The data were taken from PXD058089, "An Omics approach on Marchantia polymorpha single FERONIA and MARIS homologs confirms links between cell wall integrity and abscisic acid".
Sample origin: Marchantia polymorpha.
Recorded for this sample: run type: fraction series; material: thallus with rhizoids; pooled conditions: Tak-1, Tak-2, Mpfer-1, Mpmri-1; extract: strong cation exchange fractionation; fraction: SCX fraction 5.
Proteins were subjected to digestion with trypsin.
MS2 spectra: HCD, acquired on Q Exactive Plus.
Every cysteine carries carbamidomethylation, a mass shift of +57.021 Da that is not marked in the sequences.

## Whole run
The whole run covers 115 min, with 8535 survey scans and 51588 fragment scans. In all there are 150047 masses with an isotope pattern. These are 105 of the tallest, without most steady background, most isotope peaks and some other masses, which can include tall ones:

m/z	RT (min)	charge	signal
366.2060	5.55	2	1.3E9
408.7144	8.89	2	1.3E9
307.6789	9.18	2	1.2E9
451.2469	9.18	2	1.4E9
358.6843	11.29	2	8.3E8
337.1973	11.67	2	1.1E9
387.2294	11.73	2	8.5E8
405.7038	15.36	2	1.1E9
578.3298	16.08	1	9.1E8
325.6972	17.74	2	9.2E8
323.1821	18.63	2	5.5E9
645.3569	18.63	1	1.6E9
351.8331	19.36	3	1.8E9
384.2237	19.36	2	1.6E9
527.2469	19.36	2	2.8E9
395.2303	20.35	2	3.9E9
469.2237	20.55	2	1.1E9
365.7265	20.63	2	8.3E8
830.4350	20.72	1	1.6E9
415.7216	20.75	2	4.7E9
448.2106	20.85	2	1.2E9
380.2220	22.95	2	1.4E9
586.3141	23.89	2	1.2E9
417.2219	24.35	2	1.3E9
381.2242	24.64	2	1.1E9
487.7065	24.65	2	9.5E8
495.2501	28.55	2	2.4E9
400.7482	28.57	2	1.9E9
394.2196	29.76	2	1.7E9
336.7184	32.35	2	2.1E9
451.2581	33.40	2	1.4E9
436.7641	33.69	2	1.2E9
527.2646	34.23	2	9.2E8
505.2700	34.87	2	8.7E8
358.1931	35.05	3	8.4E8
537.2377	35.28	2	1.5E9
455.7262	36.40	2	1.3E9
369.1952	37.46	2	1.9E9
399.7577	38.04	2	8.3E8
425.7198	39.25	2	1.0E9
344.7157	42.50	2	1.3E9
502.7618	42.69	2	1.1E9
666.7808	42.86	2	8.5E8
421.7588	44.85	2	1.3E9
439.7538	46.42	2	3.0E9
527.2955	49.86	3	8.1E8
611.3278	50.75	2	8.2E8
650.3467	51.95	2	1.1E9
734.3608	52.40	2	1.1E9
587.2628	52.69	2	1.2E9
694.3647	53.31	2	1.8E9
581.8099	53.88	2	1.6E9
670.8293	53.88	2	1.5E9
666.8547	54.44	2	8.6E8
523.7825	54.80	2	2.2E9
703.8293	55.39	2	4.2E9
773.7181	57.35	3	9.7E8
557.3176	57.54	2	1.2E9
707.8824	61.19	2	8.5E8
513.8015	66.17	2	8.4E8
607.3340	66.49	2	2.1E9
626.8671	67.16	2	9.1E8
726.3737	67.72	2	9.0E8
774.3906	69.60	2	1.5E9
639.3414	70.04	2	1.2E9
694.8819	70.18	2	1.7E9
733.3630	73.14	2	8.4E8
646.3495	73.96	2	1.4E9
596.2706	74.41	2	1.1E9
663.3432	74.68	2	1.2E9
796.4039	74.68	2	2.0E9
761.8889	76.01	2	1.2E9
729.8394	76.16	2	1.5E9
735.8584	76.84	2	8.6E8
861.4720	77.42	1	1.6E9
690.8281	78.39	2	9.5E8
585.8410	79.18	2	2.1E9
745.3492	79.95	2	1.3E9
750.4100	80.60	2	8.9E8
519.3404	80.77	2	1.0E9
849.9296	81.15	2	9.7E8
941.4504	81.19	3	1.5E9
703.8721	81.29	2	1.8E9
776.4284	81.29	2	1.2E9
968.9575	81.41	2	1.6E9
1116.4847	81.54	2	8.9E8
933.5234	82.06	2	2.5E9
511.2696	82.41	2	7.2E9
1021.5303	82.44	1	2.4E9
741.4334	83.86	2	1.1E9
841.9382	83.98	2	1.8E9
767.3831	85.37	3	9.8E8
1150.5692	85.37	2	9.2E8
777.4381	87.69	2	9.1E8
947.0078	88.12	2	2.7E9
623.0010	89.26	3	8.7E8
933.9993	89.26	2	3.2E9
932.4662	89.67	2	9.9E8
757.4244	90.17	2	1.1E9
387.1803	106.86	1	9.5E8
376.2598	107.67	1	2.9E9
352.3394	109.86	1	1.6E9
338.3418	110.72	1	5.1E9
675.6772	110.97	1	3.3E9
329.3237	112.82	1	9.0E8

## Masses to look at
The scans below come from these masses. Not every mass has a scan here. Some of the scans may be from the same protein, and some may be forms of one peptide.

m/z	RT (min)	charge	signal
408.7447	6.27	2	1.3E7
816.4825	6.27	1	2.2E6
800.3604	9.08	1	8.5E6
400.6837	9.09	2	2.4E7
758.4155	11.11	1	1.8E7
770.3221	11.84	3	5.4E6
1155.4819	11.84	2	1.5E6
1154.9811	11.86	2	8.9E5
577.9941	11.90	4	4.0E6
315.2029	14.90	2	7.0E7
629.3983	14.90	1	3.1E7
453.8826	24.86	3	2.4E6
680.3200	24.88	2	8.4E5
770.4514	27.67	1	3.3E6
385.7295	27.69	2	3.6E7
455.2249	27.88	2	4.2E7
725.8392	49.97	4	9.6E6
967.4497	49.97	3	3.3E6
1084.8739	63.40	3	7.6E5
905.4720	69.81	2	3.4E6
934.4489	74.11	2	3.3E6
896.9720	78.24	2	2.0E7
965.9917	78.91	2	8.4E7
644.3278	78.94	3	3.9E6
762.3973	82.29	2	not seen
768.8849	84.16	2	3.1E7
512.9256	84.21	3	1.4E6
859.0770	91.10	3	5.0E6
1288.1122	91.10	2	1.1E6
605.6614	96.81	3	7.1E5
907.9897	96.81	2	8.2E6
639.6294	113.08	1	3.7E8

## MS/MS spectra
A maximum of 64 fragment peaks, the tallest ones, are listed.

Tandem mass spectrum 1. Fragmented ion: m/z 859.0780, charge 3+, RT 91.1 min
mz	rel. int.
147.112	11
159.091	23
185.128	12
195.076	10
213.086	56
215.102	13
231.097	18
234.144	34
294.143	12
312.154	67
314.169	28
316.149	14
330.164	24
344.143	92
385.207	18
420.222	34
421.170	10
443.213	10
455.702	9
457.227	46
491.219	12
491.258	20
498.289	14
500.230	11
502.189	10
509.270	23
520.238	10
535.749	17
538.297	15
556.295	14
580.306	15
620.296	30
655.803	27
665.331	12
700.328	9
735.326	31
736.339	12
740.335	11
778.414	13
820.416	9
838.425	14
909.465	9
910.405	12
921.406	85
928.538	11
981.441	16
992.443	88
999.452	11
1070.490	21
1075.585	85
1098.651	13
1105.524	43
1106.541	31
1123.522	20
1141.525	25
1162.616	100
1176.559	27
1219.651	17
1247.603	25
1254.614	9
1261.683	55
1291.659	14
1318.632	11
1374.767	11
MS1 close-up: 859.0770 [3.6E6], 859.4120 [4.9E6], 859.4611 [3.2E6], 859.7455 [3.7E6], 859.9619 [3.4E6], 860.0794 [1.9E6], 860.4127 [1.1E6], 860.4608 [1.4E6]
Candidate: ETVPGGPTVACSTAAAIAWDEAWSK
Estimated probability: 99%
Other contenders: nothing close
Protein: Asparagine synthetase [glutamine-hydrolyzing] (AXG93_1154s1970, A0A176WT12)
Labelled peaks:
ion	m/z
y8	992.443
y7	921.406
b3-H2O	312.154
b2-H2O	213.086
y9	1105.524
y3	420.222
y2	234.144
y6	735.326
y5	620.296
y10	1176.559
y11	1247.603
b3	330.164
internal PGGPTV	509.270
imm. W	159.091
y22++	1123.522
y4	491.258
b2	231.097
b9	838.425
y17-NH3++	910.405
internal AI	185.128
y1	147.112
y12	1318.632
internal AWDE	502.189
b9-H2O	820.416
b10	909.465
Looks chimeric with: DDIIVSPSILSANFAR, charge 2, m/z 859.46; its peaks: b3 344.143, b4 457.227, b5 556.295, y6 665.331, y7 778.414, y10 1075.585, y11 1162.616, y12 1261.683, y13 1374.767

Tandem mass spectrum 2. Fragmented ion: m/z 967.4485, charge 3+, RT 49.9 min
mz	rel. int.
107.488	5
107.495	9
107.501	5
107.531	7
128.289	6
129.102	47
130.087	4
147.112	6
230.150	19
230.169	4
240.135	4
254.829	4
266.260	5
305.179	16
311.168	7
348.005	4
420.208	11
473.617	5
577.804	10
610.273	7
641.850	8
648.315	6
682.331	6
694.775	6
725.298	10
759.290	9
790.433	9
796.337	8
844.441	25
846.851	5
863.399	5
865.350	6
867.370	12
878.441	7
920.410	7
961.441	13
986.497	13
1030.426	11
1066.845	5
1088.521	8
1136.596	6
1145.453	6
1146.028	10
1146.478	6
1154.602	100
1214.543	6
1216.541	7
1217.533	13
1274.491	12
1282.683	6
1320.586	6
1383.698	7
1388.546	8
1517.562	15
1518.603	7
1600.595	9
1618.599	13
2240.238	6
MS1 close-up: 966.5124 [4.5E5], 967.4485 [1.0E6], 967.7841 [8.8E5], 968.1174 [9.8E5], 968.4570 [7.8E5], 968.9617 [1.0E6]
Candidate: AALGCHDAAYDENETKPAAAPVVEN[Deamidated]GTK
Estimated probability: 99%
Other contenders: nothing close
Protein: Asparagine synthetase [glutamine-hydrolyzing] (AXG93_1154s1970, A0A176WT12)
Labelled peaks:
ion	m/z
y12	1154.602
y1-H2O	129.102
y8	844.441
y2-H2O	230.150
y3	305.179
b14	1517.562
b15	1618.599
y10	986.497
parent-H2O+++	961.441
b9	867.370
b12	1274.491
b10	1030.426
y4	420.208
y12++	577.804
b7	725.298
y22++	1146.028
b14++	759.290
b15-H2O	1600.595
y13++	641.850
y21++	1088.521
b13	1388.546
b8	796.337
b6	610.273
y17++	878.441
internal PAAA	311.168
y12-H2O	1136.596
b13++	694.775
y13	1282.683
y1	147.112
y6	648.315
y23++	1214.543
b11	1145.453
b16-NH3++	865.350
internal PAA	240.135
y1-NH3	130.087

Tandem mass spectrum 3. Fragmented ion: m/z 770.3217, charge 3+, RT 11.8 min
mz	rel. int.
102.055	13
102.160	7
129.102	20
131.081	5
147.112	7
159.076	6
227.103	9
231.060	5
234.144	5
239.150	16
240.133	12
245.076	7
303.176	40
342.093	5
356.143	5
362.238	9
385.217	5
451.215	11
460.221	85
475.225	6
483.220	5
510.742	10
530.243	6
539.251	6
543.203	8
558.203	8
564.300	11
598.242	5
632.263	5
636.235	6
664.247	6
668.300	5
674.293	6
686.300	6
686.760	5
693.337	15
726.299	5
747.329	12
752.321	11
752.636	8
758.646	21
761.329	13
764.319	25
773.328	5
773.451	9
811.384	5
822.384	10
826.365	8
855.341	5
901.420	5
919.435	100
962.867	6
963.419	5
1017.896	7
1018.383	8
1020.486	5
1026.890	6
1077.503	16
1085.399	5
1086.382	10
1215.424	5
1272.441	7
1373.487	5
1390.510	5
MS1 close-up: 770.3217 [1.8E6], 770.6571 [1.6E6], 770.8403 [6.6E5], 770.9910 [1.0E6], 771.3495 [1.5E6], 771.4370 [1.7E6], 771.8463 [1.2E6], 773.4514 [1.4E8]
Candidate: QKQDDEEDDEGTPEESDKSK
Estimated probability: 99%
Other contenders: nothing close
Protein: HMG box domain-containing protein (AXG93_777s1140, A0A176VRX4)
Labelled peaks:
ion	m/z
y8	919.435
y8++	460.221
parent-H2O+++	764.319
y1-H2O	129.102
b2-H2O	239.150
y10	1077.503
y6	693.337
imm. E	102.055
b2-NH3	240.133
y5	564.300
y8-H2O++	451.215
y7	822.384
b9-NH3	1086.382
y9++	510.742
internal PE	227.103
y3	362.238
internal PEESD	558.203
b9-H2O++	543.203
y18-NH3++	1018.383
y1	147.112
y18-H2O++	1017.896
internal DE	245.076
b11-NH3	1272.441
y10++	539.251
y10-H2O++	530.243
internal GT	159.076
internal PEESDK	686.300
y18++	1026.890
b11-H2O++	636.235
y17++	962.867
b12-H2O++	686.760
b5-NH3	598.242
b12-NH3	1373.487
y2	234.144
b10-NH3	1215.424
b6-H2O	726.299
b7-H2O	855.341
b9-H2O	1085.399
internal DD	231.060
internal PEE	356.143
b4-NH3	483.220
b3	385.217
b12	1390.510
y8-H2O	901.420
internal GT-CO	131.081
y9	1020.486

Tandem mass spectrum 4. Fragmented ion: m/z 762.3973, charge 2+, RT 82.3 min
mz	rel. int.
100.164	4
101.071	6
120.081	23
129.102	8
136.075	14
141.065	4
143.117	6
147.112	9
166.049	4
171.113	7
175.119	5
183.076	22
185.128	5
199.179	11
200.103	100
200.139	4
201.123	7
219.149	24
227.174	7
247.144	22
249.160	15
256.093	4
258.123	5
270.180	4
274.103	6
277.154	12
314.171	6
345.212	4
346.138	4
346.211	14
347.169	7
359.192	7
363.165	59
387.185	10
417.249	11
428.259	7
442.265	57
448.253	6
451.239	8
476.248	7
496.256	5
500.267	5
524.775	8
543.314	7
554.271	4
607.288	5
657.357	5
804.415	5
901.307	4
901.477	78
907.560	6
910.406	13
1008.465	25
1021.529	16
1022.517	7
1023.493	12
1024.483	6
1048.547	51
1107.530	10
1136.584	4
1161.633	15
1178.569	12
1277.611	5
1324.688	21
Candidate: AQYIFPFNTPPTK
Estimated probability: 99%
Other contenders: nothing close
Protein: Asparagine synthetase [glutamine-hydrolyzing] (AXG93_1154s1970, A0A176WT12)
Labelled peaks:
ion	m/z
b2	200.103
y8	901.477
b3	363.165
y4	442.265
y9	1048.547
imm. F	120.081
b2-NH3	183.076
y11	1324.688
internal YI-CO	249.160
y10	1161.633
imm. Y	136.075
internal YI	277.154
y1	147.112
y9++	524.775
y8++	451.239
y1-H2O	129.102
y5	543.314
b4	476.248
a4	448.253
imm. Q	101.071
y6	657.357
y7	804.415
y3	345.212
b3-NH3	346.138

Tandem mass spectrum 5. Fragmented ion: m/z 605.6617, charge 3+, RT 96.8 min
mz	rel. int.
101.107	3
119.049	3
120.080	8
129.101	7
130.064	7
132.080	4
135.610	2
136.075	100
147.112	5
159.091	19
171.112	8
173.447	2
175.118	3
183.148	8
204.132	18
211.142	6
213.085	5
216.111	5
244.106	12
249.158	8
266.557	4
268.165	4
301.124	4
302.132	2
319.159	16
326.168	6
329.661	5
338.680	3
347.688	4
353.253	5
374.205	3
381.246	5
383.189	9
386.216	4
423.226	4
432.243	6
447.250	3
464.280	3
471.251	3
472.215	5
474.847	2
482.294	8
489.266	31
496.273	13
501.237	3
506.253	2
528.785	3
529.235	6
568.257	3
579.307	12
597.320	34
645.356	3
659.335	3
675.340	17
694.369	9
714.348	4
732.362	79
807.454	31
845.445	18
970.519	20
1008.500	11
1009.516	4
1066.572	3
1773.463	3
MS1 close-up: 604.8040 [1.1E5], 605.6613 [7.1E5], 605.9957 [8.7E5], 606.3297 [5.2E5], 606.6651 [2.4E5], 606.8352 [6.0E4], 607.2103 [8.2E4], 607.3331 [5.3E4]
Candidate: DPIGITPLYIGWGLDGK
Estimated probability: 99%
Other contenders: nothing close
Protein: Asparagine synthetase [glutamine-hydrolyzing] (AXG93_1154s1970, A0A176WT12)
Labelled peaks:
ion	m/z
imm. Y	136.075
y7	732.362
b6	597.320
y5	489.266
b8	807.454
b9	970.519
imm. W	159.091
y8	845.445
y2	204.132
y6	675.340
y3	319.159
b5	496.273
b6-H2O	579.307
internal GW	244.106
y9	1008.500
b7	694.369
b4	383.189
internal PIGIT	482.294
internal IG	171.112
internal PI-CO	183.148
y1-H2O	129.101
y4	432.243
internal PI	211.142
b3	326.168
internal PIGI	381.246
b2	213.085
y1	147.112
y6-NH3++	329.661
internal GW-CO	216.111
internal WGLD	472.215
internal GWG	301.124
internal PIG	268.165
y7-H2O	714.348
y8++	423.226
y5-H2O	471.251
imm. K	101.107
internal PLY	374.205
y3-NH3	302.132

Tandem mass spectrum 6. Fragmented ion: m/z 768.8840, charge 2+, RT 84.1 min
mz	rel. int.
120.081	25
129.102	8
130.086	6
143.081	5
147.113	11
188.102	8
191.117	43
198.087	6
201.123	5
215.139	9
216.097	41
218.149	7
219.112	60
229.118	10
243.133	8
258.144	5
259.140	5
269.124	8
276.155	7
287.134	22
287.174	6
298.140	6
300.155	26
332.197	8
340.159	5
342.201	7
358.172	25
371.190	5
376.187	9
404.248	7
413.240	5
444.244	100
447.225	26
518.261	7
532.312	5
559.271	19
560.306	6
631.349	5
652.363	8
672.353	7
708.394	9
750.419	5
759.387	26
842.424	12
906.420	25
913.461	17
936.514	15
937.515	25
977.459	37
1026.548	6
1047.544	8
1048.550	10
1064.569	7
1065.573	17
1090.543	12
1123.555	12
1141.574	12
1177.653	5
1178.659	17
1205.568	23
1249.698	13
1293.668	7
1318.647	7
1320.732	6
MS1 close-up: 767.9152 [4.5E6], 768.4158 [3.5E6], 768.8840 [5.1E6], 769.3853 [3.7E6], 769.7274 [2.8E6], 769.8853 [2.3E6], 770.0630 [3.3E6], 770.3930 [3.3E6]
Candidate: AFIDLAM[Oxidation]SIDPAEK
Estimated probability: 99%
Other contenders: nothing close
Protein: Asparagine synthetase [glutamine-hydrolyzing] (AXG93_1154s1970, A0A176WT12)
Labelled peaks:
ion	m/z
y4	444.244
b2	219.112
a2	191.117
y9	977.459
b4	447.225
y7	759.387
internal DLA	300.155
y8	906.420
imm. F	120.081
y11	1205.568
y5	559.271
y9-CH4SO	913.461
y10	1090.543
y11-CH4SO	1141.574
y8-CH4SO	842.424
y1	147.113
internal ID	229.118
internal FID	376.187
b3	332.197
y1-H2O	129.102
y12	1318.647
y2	276.155
y6	672.353
internal IDL	342.201
internal PAE	298.140
y10-CH4SO	1026.548
y1-NH3	130.086
b5	560.306
internal IDLA	413.240
y7-H2O++	371.190
b6	631.349
y2-H2O	258.144
internal SI	201.123
a5	532.312
Looks chimeric with: NTAALQGNITFSVAK, charge 2, m/z 767.92; its peaks: b2 216.097, y2 218.149, b3 287.134, b4 358.172, y4 404.248, y6 652.363, y9 936.514, y10 1064.569, y11 1177.653

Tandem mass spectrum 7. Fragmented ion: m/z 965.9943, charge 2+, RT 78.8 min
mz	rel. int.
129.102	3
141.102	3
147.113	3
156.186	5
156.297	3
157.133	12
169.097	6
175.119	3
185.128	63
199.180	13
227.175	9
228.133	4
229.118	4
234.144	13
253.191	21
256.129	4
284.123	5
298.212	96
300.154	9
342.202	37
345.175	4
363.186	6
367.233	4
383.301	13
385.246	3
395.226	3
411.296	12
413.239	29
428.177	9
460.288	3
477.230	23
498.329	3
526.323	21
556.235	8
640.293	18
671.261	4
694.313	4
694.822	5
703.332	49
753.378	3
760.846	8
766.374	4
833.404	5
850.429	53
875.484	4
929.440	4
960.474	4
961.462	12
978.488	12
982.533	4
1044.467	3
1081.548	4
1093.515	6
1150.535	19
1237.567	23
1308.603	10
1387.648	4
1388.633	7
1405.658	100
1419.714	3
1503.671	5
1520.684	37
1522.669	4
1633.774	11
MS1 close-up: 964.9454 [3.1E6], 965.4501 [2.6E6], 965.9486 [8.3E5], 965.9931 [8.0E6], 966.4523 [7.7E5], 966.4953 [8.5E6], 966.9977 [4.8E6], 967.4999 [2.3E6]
Candidate: LAIIDPASGDQPLYNESK
Estimated probability: 99%
Other contenders: nothing close
Protein: Asparagine synthetase [glutamine-hydrolyzing] (AXG93_1154s1970, A0A176WT12)
Labelled peaks:
ion	m/z
y13	1405.658
b3	298.212
b2	185.128
y7	850.429
y13++	703.332
internal IID	342.202
y14	1520.684
internal AIID	413.239
y11	1237.567
y4	477.230
b5	526.323
y10	1150.535
y5	640.293
y2	234.144
a4	383.301
internal II-CO	199.180
a2	157.133
y8-NH3	961.462
y8	978.488
b4	411.296
y15	1633.774
y12	1308.603
internal PASGD	428.177
internal II	227.175
y14++	760.846
internal PASGDQ	556.235
y13-NH3	1388.633
internal PA	169.097
y9	1093.515
y3	363.186
y13-NH3++	694.822
internal DPA	284.123
y7-NH3	833.404
y14-NH3	1503.671
y3-H2O	345.175
y13-H2O	1387.648
y8-H2O	960.474
internal PAS	256.129
internal ID	229.118
b11	1081.548
y1	147.113
y6	753.378
y1-H2O	129.102
a5	498.329
internal PA-CO	141.102

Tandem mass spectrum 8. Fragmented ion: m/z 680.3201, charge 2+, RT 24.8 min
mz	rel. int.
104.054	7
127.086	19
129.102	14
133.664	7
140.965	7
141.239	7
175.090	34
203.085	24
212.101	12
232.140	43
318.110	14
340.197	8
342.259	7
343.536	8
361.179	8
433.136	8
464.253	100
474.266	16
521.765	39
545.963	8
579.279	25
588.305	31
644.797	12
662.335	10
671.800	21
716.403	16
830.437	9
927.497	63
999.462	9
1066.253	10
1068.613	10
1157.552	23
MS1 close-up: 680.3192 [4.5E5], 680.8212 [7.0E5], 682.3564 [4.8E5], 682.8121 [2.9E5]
Candidate: AMDDPNKNIEGR
Estimated probability: 99%
Other contenders: nothing close
Protein: RRM domain-containing protein (AXG93_673s1040, A0A176WIH5)
Labelled peaks:
ion	m/z
y8++	464.253
y8	927.497
y2	232.140
y9++	521.765
a2	175.090
y5	588.305
y10++	579.279
b2	203.085
y10	1157.552
parent-NH3++	671.800
y4	474.266
y6	716.403
b3	318.110
y11++	644.797
internal PN	212.101
b9	999.462
y7	830.437
internal PNK	340.197
y3	361.179
b4	433.136
imm. M	104.054

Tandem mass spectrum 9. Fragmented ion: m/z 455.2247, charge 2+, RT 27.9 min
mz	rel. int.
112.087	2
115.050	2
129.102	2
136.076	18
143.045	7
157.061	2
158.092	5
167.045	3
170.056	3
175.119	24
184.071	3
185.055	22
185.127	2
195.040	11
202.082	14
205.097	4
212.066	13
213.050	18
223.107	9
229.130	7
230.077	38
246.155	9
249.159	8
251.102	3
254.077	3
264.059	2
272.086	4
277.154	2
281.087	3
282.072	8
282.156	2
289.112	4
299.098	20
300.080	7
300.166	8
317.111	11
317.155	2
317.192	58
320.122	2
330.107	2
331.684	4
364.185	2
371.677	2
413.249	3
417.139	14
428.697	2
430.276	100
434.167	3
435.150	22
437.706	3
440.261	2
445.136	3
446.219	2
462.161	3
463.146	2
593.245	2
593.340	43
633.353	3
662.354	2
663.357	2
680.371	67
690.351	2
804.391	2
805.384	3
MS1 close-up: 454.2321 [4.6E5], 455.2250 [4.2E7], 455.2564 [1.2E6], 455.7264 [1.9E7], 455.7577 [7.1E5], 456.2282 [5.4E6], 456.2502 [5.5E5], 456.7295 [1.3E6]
Candidate: DNSYIAAR
Estimated probability: 99%
Other contenders: nothing close
Protein: Asparagine synthetase [glutamine-hydrolyzing] (AXG93_1154s1970, A0A176WT12)
Labelled peaks:
ion	m/z
y4	430.276
y6	680.371
y3	317.192
y5	593.340
b2	230.077
y1	175.119
b3-H2O	299.098
imm. Y	136.076
b2-NH3	213.050
a2	202.082
b2-H2O	212.066
b3	317.111
internal SY-CO	223.107
y2	246.155
y3-NH3	300.166
internal YI-CO	249.159
b3-NH3	300.080
y2-NH3	229.130
y1-NH3	158.092
a3	289.112
y6-H2O++	331.684
b4-H2O	462.161
y4-NH3	413.249
internal SY	251.102
internal YI	277.154
y6-H2O	662.354
internal IA	185.127
b4-NH3	463.146
internal SYI	364.185
imm. R-NH3	112.087
parent-H2O++	446.219

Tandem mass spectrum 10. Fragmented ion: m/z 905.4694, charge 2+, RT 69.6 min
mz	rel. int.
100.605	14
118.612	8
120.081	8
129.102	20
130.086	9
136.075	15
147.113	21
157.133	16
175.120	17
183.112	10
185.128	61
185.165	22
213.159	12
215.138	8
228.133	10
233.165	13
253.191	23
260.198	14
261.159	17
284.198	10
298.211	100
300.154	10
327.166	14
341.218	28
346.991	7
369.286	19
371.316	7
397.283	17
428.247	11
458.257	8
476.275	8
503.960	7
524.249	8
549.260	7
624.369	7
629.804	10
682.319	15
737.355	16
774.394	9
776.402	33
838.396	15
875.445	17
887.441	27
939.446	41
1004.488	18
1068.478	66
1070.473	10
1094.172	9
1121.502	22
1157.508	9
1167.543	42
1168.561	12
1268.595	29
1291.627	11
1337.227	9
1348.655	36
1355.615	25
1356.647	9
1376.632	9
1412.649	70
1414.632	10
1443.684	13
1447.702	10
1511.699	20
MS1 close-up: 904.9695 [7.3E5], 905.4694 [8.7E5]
Candidate: LAIVGSTVETTNM[Oxidation]SELK selected as M+1
Estimated probability: 99%
Other contenders: nothing close
Protein: PITH domain-containing protein (AXG93_1992s1020, A0A176VJ70)
Labelled peaks:
ion	m/z
b3	298.211
y13	1412.649
y9	1068.478
b2	185.128
y10	1167.543
y8	939.446
y13-CH4SO	1348.655
y11	1268.595
internal AIVG	341.218
y12	1355.615
internal IV-CO	185.165
y1	147.113
y14	1511.699
y1-H2O	129.102
a4	369.286
y9-CH4SO	1004.488
y8-CH4SO	875.445
b4	397.283
a2	157.133
y6	737.355
y7	838.396
y2	260.198
internal IV	213.159
y12-CH4SO	1291.627
internal AIV	284.198
y7-CH4SO	774.394
y1-NH3	130.086
y4-H2O	458.257
y4	476.275
b7-H2O	624.369

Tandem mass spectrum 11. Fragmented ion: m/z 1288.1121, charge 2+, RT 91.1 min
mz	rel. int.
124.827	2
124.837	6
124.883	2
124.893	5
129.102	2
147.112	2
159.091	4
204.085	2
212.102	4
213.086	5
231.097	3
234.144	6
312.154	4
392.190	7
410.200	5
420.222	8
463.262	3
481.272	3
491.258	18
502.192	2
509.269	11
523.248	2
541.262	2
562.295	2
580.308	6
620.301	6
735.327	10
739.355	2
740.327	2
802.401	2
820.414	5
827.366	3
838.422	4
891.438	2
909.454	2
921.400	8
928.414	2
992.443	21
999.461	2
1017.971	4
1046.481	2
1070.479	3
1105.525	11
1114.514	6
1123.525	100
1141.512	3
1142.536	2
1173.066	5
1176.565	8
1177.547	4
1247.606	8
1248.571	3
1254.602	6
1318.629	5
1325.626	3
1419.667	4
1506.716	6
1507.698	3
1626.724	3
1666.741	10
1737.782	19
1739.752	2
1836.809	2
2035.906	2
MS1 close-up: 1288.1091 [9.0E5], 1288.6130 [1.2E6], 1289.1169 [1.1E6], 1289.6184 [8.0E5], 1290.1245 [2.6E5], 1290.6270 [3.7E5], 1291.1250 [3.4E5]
The same neutral mass as scan 1, at another charge and at about the same time. The peaks in common include scan 1's y6, y7, y8, y9, y10, y11, y12 and y22++.
Candidate: ETVPGGPTVACSTAAAIAWDEAWSK
Estimated probability: 99%
Other contenders: nothing close
Protein: Asparagine synthetase [glutamine-hydrolyzing] (AXG93_1154s1970, A0A176WT12)
Labelled peaks:
ion	m/z
y22++	1123.525
y8	992.443
y16	1737.782
y4	491.258
y9	1105.525
internal PGGPTV	509.269
y6	735.327
y15	1666.741
y7	921.400
y3	420.222
y10	1176.565
y11	1247.606
y14	1506.716
y22-H2O++	1114.514
y5	620.301
y2	234.144
internal PGGPT	410.200
y12	1318.629
b9-H2O	820.414
y23++	1173.066
b2-H2O	213.086
b3-H2O	312.154
imm. W	159.091
y13	1419.667
b9	838.422
internal PGG	212.102
y19++	1017.971
b2	231.097
y20++	1046.481
y1	147.112
y1-H2O	129.102
b6	541.262
b8	739.355
b6-H2O	523.248
b10	909.454
internal AWDE	502.192

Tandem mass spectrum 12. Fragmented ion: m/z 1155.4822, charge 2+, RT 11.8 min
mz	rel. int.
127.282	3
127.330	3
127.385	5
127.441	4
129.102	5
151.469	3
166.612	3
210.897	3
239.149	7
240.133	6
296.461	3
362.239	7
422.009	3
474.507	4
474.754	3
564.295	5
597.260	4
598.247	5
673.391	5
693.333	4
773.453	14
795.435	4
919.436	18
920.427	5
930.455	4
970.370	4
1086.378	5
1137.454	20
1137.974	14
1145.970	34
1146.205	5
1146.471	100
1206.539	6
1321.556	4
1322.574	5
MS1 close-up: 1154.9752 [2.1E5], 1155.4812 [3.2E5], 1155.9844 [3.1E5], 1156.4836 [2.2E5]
Candidate: QKQDDEEDDEGTPEESDKSK selected as M+1
Estimated probability: 90%
Other contenders: nothing close
Protein: HMG box domain-containing protein (AXG93_777s1140, A0A176VRX4)
Labelled peaks:
ion	m/z
parent-NH3++	1146.471
parent-H2O++	1145.970
y8	919.436
b2-H2O	239.149
y3	362.239
y11	1206.539
b2-NH3	240.133
b5-NH3	598.247
b9-NH3	1086.378
y5	564.295
y1-H2O	129.102
y6	693.333
y12	1321.556
b5-H2O	597.260
b8-H2O	970.370

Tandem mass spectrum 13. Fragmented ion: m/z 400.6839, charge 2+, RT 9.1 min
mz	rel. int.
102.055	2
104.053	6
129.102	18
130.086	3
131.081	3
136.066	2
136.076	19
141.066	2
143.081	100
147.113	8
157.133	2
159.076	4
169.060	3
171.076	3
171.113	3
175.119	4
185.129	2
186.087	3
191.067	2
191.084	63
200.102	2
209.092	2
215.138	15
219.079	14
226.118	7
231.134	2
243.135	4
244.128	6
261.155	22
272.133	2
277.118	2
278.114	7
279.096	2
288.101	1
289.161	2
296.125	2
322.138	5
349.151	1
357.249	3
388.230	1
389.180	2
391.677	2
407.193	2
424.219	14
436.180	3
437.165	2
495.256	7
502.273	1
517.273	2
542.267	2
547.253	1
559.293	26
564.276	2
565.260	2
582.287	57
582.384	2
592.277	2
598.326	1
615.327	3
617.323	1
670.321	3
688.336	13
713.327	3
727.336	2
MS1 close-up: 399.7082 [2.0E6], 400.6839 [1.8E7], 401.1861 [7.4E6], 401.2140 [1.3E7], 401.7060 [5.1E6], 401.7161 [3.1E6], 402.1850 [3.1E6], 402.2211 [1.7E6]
Candidate: SMSAYNK
Estimated probability: 99%
Other contenders: nothing close
Protein: HMG box domain-containing protein (AXG93_777s1140, A0A176VRX4)
Labelled peaks:
ion	m/z
a2	191.084
y5	582.287
y2	261.155
imm. Y	136.076
y1-H2O	129.102
b2	219.079
y3	424.219
y1	147.113
y4	495.256
a3	278.114
y2-NH3	244.128
imm. M	104.053
internal SAY	322.138
internal SA	159.076
y1-NH3	130.086
internal SAYN	436.180
y6	713.327
internal SA-CO	131.081
y3-NH3	407.193
parent-H2O++	391.677
y5-NH3	565.260
y5-H2O	564.276
internal SA-H2O	141.066
b3-H2O	288.101
internal AYN	349.151

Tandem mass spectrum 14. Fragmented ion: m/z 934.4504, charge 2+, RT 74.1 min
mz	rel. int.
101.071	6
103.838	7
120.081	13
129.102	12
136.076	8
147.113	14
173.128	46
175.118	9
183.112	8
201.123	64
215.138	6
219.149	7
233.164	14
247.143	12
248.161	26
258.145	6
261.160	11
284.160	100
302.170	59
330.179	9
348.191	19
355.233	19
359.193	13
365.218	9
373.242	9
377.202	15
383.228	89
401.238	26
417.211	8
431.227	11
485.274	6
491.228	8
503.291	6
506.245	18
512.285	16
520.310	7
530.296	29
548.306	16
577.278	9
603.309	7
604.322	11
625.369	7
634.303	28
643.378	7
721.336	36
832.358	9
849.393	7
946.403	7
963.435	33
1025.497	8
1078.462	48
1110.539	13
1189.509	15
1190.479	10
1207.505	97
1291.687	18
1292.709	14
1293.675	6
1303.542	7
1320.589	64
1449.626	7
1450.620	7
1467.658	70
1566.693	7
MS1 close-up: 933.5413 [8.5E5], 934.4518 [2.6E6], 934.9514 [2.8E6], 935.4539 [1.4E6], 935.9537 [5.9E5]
Candidate: SLTVFIEDNQSGAEETK
Estimated probability: 99%
Other contenders: nothing close
Protein: PITH domain-containing protein (AXG93_1992s1020, A0A176VJ70)
Labelled peaks:
ion	m/z
b3-H2O	284.160
y11	1207.505
b4-H2O	383.228
y13	1467.658
b2	201.123
y12	1320.589
b3	302.170
y10	1078.462
a2	173.128
y7	721.336
y9	963.435
b5-H2O	530.296
y6	634.303
b4	401.238
y2	248.161
internal TVF	348.191
y4	506.245
b5	548.306
y3	377.202
internal FI-CO	233.164
y1	147.113
y3-H2O	359.193
imm. F	120.081
internal VF	247.143
y1-H2O	129.102
internal FI	261.160
y11-NH3	1190.479
internal TVF-H2O	330.179
y5	577.278
a4	373.242
b2-H2O	183.112
y8	849.393
internal VF-CO	219.149
y9-NH3	946.403
b6-H2O	643.378
a5	520.310
y13-NH3	1450.620
imm. Q	101.071
internal LT	215.138

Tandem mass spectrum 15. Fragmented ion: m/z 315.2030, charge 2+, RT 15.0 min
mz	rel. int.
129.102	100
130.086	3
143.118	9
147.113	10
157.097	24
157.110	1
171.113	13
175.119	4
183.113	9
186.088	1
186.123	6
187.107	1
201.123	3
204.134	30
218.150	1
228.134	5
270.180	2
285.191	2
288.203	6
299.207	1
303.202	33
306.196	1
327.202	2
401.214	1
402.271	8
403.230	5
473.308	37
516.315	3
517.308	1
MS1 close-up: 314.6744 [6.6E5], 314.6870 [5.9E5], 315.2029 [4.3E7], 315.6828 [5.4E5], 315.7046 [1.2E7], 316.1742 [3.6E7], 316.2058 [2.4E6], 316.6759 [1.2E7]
Candidate: GVAVVGK
Estimated probability: 85%
Other contenders: nothing close
Protein: HMG box domain-containing protein (AXG93_777s1140, A0A176VRX4)
Labelled peaks:
ion	m/z
a2	129.102
y5	473.308
y3	303.202
y2	204.134
b2	157.097
internal VA	171.113
y1	147.113
internal VA-CO	143.118
y4	402.271
y2-H2O	186.123
b3	228.134
y1-NH3	130.086
b4	327.202
internal VAV	270.180
y3-H2O	285.191
parent-H2O++	306.196
a4	299.207
y2-NH3	187.107

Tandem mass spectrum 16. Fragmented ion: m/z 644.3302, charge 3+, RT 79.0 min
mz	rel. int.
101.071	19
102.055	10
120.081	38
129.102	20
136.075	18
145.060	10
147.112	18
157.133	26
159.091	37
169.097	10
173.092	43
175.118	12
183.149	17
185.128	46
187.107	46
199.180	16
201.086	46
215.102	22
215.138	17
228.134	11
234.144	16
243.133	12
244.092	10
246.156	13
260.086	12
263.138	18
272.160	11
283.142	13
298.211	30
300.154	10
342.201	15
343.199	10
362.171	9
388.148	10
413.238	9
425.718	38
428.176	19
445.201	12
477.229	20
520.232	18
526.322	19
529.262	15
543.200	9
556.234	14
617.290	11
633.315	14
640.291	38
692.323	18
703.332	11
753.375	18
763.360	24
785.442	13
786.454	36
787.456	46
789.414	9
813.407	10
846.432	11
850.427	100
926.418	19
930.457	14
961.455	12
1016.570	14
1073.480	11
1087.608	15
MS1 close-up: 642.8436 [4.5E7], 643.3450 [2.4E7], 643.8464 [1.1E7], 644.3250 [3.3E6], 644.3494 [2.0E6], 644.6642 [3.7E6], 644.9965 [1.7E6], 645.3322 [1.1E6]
Same neutral mass as scan 7, in a different charge state and at about the same time. Shared peaks include scan 7's b5, y1, y2, y4, y5, y6, y7 and y13++.
Candidate: LAIIDPASGDQPLYNESK
Estimated probability: 99%
Other contenders: nothing close
Protein: Asparagine synthetase [glutamine-hydrolyzing] (AXG93_1154s1970, A0A176WT12)
Labelled peaks:
ion	m/z
y7	850.427
b2	185.128
y3-H2O++	173.092
y5	640.291
y7++	425.718
b3	298.211
a2	157.133
y4	477.229
y1-H2O	129.102
internal PASGD	428.176
b5	526.322
imm. Q	101.071
y1	147.112
imm. Y	136.075
y6	753.375
y2	234.144
internal IID	342.201
internal PASGDQ	556.234
y8-NH3	961.455
internal SGD	260.086
y13++	703.332
internal PLYNE	617.290
internal SGDQ	388.148
imm. E	102.055
internal AIID	413.238

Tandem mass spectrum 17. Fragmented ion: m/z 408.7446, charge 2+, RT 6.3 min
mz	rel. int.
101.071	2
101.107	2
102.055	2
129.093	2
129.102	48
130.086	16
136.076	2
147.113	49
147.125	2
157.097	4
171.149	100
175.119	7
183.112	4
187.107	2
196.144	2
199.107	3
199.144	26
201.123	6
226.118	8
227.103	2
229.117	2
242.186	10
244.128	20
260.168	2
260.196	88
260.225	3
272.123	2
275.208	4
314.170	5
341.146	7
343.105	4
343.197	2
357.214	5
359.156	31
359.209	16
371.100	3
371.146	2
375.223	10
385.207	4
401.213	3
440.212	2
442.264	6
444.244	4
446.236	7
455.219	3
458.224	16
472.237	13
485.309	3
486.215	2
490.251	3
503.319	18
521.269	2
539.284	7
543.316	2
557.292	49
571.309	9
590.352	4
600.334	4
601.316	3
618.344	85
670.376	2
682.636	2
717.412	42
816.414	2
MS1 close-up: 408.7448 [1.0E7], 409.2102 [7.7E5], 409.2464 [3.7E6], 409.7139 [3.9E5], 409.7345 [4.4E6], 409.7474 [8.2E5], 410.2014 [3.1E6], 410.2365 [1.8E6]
Candidate: VVDKDIK
Estimated probability: 99%
Other contenders: nothing close
Protein: HMG box domain-containing protein (AXG93_777s1140, A0A176VRX4)
Labelled peaks:
ion	m/z
a2	171.149
y2	260.196
y5	618.344
b5	557.292
y1	147.113
y1-H2O	129.102
y6	717.412
internal DKD	359.156
b2	199.144
internal DK	244.128
y4	503.319
y1-NH3	130.086
internal VDKD	458.224
y6++	359.209
internal DKDI	472.237
y3	375.223
y2-H2O	242.186
b5-H2O	539.284
b4	442.264
internal DI-CO	201.123
b3	314.170
y3-H2O	357.214
y5-H2O	600.334
y5-NH3	601.316
y4-H2O	485.309
internal VDK	343.197
imm. K	101.107
internal DI	229.117
b6	670.376

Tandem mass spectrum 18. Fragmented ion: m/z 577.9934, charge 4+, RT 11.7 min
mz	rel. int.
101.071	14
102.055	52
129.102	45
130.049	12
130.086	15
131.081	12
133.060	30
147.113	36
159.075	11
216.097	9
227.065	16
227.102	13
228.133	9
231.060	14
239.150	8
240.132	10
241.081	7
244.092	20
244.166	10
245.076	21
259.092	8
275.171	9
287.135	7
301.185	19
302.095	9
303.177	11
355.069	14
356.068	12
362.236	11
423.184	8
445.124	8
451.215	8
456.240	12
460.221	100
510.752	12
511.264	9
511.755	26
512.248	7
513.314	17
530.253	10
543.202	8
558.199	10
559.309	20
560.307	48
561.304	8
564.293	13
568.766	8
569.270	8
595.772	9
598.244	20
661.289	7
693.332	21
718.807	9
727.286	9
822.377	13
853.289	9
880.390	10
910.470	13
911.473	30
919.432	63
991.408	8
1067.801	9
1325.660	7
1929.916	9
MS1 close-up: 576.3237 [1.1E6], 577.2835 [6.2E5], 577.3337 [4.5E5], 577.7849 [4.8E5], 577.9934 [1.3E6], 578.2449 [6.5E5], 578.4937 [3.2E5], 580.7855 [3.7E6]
The same neutral mass as scan 3, at another charge and at about the same time. The peaks in common include scan 3's y1, y3, y5, y6, y7, y8, y8++ and y9++.
Candidate: QKQDDEEDDEGTPEESDKSK
Estimated probability: 90%
Other contenders: nothing close
Protein: HMG box domain-containing protein (AXG93_777s1140, A0A176VRX4)
Labelled peaks:
ion	m/z
y8++	460.221
y8	919.432
imm. E	102.055
y1-H2O	129.102
y1	147.113
y6	693.332
b5-NH3	598.244
y1-NH3	130.086
a1	101.071
y5	564.293
y7	822.377
y9++	510.752
y3	362.236
internal PEESD	558.199
b2-NH3	240.132
y10-H2O++	530.253
internal DEG	302.095
b6-NH3	727.286
y13++	718.807
b9-H2O++	543.202
b2-H2O	239.150
y8-H2O++	451.215
y12++	661.289

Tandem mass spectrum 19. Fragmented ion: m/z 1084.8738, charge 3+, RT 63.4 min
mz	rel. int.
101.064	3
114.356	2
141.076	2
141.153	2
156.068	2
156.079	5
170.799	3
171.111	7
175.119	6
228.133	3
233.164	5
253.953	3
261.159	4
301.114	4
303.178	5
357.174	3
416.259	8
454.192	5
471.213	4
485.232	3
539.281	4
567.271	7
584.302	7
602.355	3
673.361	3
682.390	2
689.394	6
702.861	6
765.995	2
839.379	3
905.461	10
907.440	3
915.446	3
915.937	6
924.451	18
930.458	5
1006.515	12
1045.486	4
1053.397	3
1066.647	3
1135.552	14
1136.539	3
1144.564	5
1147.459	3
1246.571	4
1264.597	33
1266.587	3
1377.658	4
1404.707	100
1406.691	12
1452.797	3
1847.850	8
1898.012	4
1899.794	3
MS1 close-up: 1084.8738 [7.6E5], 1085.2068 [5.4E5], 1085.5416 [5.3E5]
Candidate: not identified

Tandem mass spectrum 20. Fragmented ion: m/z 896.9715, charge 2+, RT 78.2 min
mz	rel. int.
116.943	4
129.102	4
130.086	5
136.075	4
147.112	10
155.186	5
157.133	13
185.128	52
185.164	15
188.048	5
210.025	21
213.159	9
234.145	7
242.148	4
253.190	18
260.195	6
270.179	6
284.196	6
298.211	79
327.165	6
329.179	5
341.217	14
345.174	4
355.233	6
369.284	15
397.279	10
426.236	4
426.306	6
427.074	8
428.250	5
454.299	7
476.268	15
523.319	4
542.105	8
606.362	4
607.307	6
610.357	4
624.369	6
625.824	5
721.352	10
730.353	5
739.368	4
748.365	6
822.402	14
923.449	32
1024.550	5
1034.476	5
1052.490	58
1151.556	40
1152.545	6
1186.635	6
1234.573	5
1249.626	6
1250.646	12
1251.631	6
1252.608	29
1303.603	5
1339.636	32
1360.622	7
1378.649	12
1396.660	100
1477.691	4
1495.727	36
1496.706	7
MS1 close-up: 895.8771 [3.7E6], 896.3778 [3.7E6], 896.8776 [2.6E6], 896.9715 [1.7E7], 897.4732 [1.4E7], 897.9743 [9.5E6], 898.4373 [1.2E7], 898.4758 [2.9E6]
Candidate: LAIVGSTVETTNMSELK
Estimated probability: 99%
Other contenders: nothing close
Protein: PITH domain-containing protein (AXG93_1992s1020, A0A176VJ70)
Labelled peaks:
ion	m/z
y13	1396.660
b3	298.211
y9	1052.490
b2	185.128
y10	1151.556
y14	1495.727
y8	923.449
y12	1339.636
y11	1252.608
y4	476.268
a4	369.284
internal IV-CO	185.164
y7	822.402
internal AIVG	341.217
a2	157.133
y13-H2O	1378.649
y6	721.352
b4	397.279
y1	147.112
internal IV	213.159
b5	454.299
y2	260.195
b7-H2O	624.369
y5	607.307
b12	1186.635
internal AIV	284.196
y14++	748.365
internal IVG	270.179
a5	426.306
y9-H2O	1034.476
y1-NH3	130.086
y1-H2O	129.102
y14-H2O++	739.368
internal VGST	345.174
b6-H2O	523.319

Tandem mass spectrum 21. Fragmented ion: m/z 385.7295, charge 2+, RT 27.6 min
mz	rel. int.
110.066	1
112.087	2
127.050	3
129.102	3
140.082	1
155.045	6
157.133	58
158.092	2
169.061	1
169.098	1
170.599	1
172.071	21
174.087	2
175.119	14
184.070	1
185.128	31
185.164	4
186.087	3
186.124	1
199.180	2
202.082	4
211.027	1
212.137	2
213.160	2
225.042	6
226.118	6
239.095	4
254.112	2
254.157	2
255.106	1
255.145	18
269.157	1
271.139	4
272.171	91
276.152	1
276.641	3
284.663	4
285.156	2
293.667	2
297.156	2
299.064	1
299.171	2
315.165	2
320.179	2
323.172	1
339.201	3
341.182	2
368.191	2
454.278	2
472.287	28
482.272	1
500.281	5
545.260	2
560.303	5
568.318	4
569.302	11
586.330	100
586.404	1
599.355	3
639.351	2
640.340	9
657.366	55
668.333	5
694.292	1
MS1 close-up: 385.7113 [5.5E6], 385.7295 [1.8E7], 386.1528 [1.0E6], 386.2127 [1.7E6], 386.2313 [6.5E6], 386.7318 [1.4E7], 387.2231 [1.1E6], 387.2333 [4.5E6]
Candidate: LANSIPR
Estimated probability: 99%
Other contenders: nothing close
Protein: Asparagine synthetase [glutamine-hydrolyzing] (AXG93_1154s1970, A0A176WT12)
Labelled peaks:
ion	m/z
y5	586.330
y2	272.171
a2	157.133
y6	657.366
b2	185.128
y4	472.287
y2-NH3	255.145
y1	175.119
y5-NH3	569.302
y6-NH3	640.340
y5-H2O	568.318
internal NS	202.082
y5-H2O++	284.663
internal AN	186.087
b4-H2O	368.191
b3	299.171
y6-H2O	639.351
internal NSI-H2O	297.156
y6-H2O++	320.179
internal NSI	315.165
imm. R-NH3	112.087
internal NS-CO	174.087
y1-NH3	158.092
y5++	293.667
y5-NH3++	285.156
y4-H2O	454.278
internal NS-H2O	184.070

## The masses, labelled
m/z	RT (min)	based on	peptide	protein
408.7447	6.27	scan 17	VVDKDIK	HMG box domain-containing protein (A0A176VRX4)
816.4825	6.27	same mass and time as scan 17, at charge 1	VVDKDIK	HMG box domain-containing protein (A0A176VRX4)
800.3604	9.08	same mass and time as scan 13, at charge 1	SMSAYNK	HMG box domain-containing protein (A0A176VRX4)
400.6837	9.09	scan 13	SMSAYNK	HMG box domain-containing protein (A0A176VRX4)
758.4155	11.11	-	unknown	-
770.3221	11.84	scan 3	QKQDDEEDDEGTPEESDKSK	HMG box domain-containing protein (A0A176VRX4)
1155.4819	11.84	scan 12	QKQDDEEDDEGTPEESDKSK selected as M+1	HMG box domain-containing protein (A0A176VRX4)
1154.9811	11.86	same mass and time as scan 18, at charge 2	QKQDDEEDDEGTPEESDKSK	HMG box domain-containing protein (A0A176VRX4)
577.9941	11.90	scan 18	QKQDDEEDDEGTPEESDKSK	HMG box domain-containing protein (A0A176VRX4)
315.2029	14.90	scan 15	GVAVVGK	HMG box domain-containing protein (A0A176VRX4)
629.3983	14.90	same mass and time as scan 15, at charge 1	GVAVVGK	HMG box domain-containing protein (A0A176VRX4)
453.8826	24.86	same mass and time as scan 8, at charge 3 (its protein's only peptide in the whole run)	AMDDPNKNIEGR	RRM domain-containing protein (A0A176WIH5) (rests on one peptide)
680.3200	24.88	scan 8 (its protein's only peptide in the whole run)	AMDDPNKNIEGR	RRM domain-containing protein (A0A176WIH5) (rests on one peptide)
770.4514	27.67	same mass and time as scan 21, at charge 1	LANSIPR	Asparagine synthetase [glutamine-hydrolyzing] (A0A176WT12)
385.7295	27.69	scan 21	LANSIPR	Asparagine synthetase [glutamine-hydrolyzing] (A0A176WT12)
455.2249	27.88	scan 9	DNSYIAAR	Asparagine synthetase [glutamine-hydrolyzing] (A0A176WT12)
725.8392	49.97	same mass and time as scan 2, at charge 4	AALGCHDAAYDENETKPAAAPVVEN[Deamidated]GTK	Asparagine synthetase [glutamine-hydrolyzing] (A0A176WT12)
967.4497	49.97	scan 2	AALGCHDAAYDENETKPAAAPVVEN[Deamidated]GTK	Asparagine synthetase [glutamine-hydrolyzing] (A0A176WT12)
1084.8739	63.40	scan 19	unknown	-
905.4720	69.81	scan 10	LAIVGSTVETTNM[Oxidation]SELK selected as M+1	PITH domain-containing protein (A0A176VJ70)
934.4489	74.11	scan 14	SLTVFIEDNQSGAEETK	PITH domain-containing protein (A0A176VJ70)
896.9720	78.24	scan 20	LAIVGSTVETTNMSELK	PITH domain-containing protein (A0A176VJ70)
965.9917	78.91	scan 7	LAIIDPASGDQPLYNESK	Asparagine synthetase [glutamine-hydrolyzing] (A0A176WT12)
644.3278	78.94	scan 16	LAIIDPASGDQPLYNESK	Asparagine synthetase [glutamine-hydrolyzing] (A0A176WT12)
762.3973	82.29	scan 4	AQYIFPFNTPPTK	Asparagine synthetase [glutamine-hydrolyzing] (A0A176WT12)
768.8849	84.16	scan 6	AFIDLAM[Oxidation]SIDPAEK	Asparagine synthetase [glutamine-hydrolyzing] (A0A176WT12)
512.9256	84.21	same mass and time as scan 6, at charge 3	AFIDLAM[Oxidation]SIDPAEK	Asparagine synthetase [glutamine-hydrolyzing] (A0A176WT12)
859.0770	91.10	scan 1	ETVPGGPTVACSTAAAIAWDEAWSK	Asparagine synthetase [glutamine-hydrolyzing] (A0A176WT12)
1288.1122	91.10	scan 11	ETVPGGPTVACSTAAAIAWDEAWSK	Asparagine synthetase [glutamine-hydrolyzing] (A0A176WT12)
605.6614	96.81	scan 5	DPIGITPLYIGWGLDGK	Asparagine synthetase [glutamine-hydrolyzing] (A0A176WT12)
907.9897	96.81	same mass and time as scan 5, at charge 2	DPIGITPLYIGWGLDGK	Asparagine synthetase [glutamine-hydrolyzing] (A0A176WT12)
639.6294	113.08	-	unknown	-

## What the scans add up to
- Scans 1, 2, 4, 5, 6, 7, 9, 11, 16 and 21: 8 peptides of Asparagine synthetase [glutamine-hydrolyzing] (AXG93_1154s1970, A0A176WT12). These scans cover residues 51-68, 145-169, 459-472, 538-550, 570-594, 602-629 and 633-639 of its 644 residues.
- Scans 3, 12, 13, 15, 17 and 18: 4 peptides of HMG box domain-containing protein (AXG93_777s1140, A0A176VRX4). These scans cover residues 23-29, 86-92 and 123-149 of its 173 residues.
- Scans 10, 14 and 20: 2 peptides of PITH domain-containing protein (AXG93_1992s1020, A0A176VJ70). These scans cover residues 132-148 and 152-168 of its 173 residues.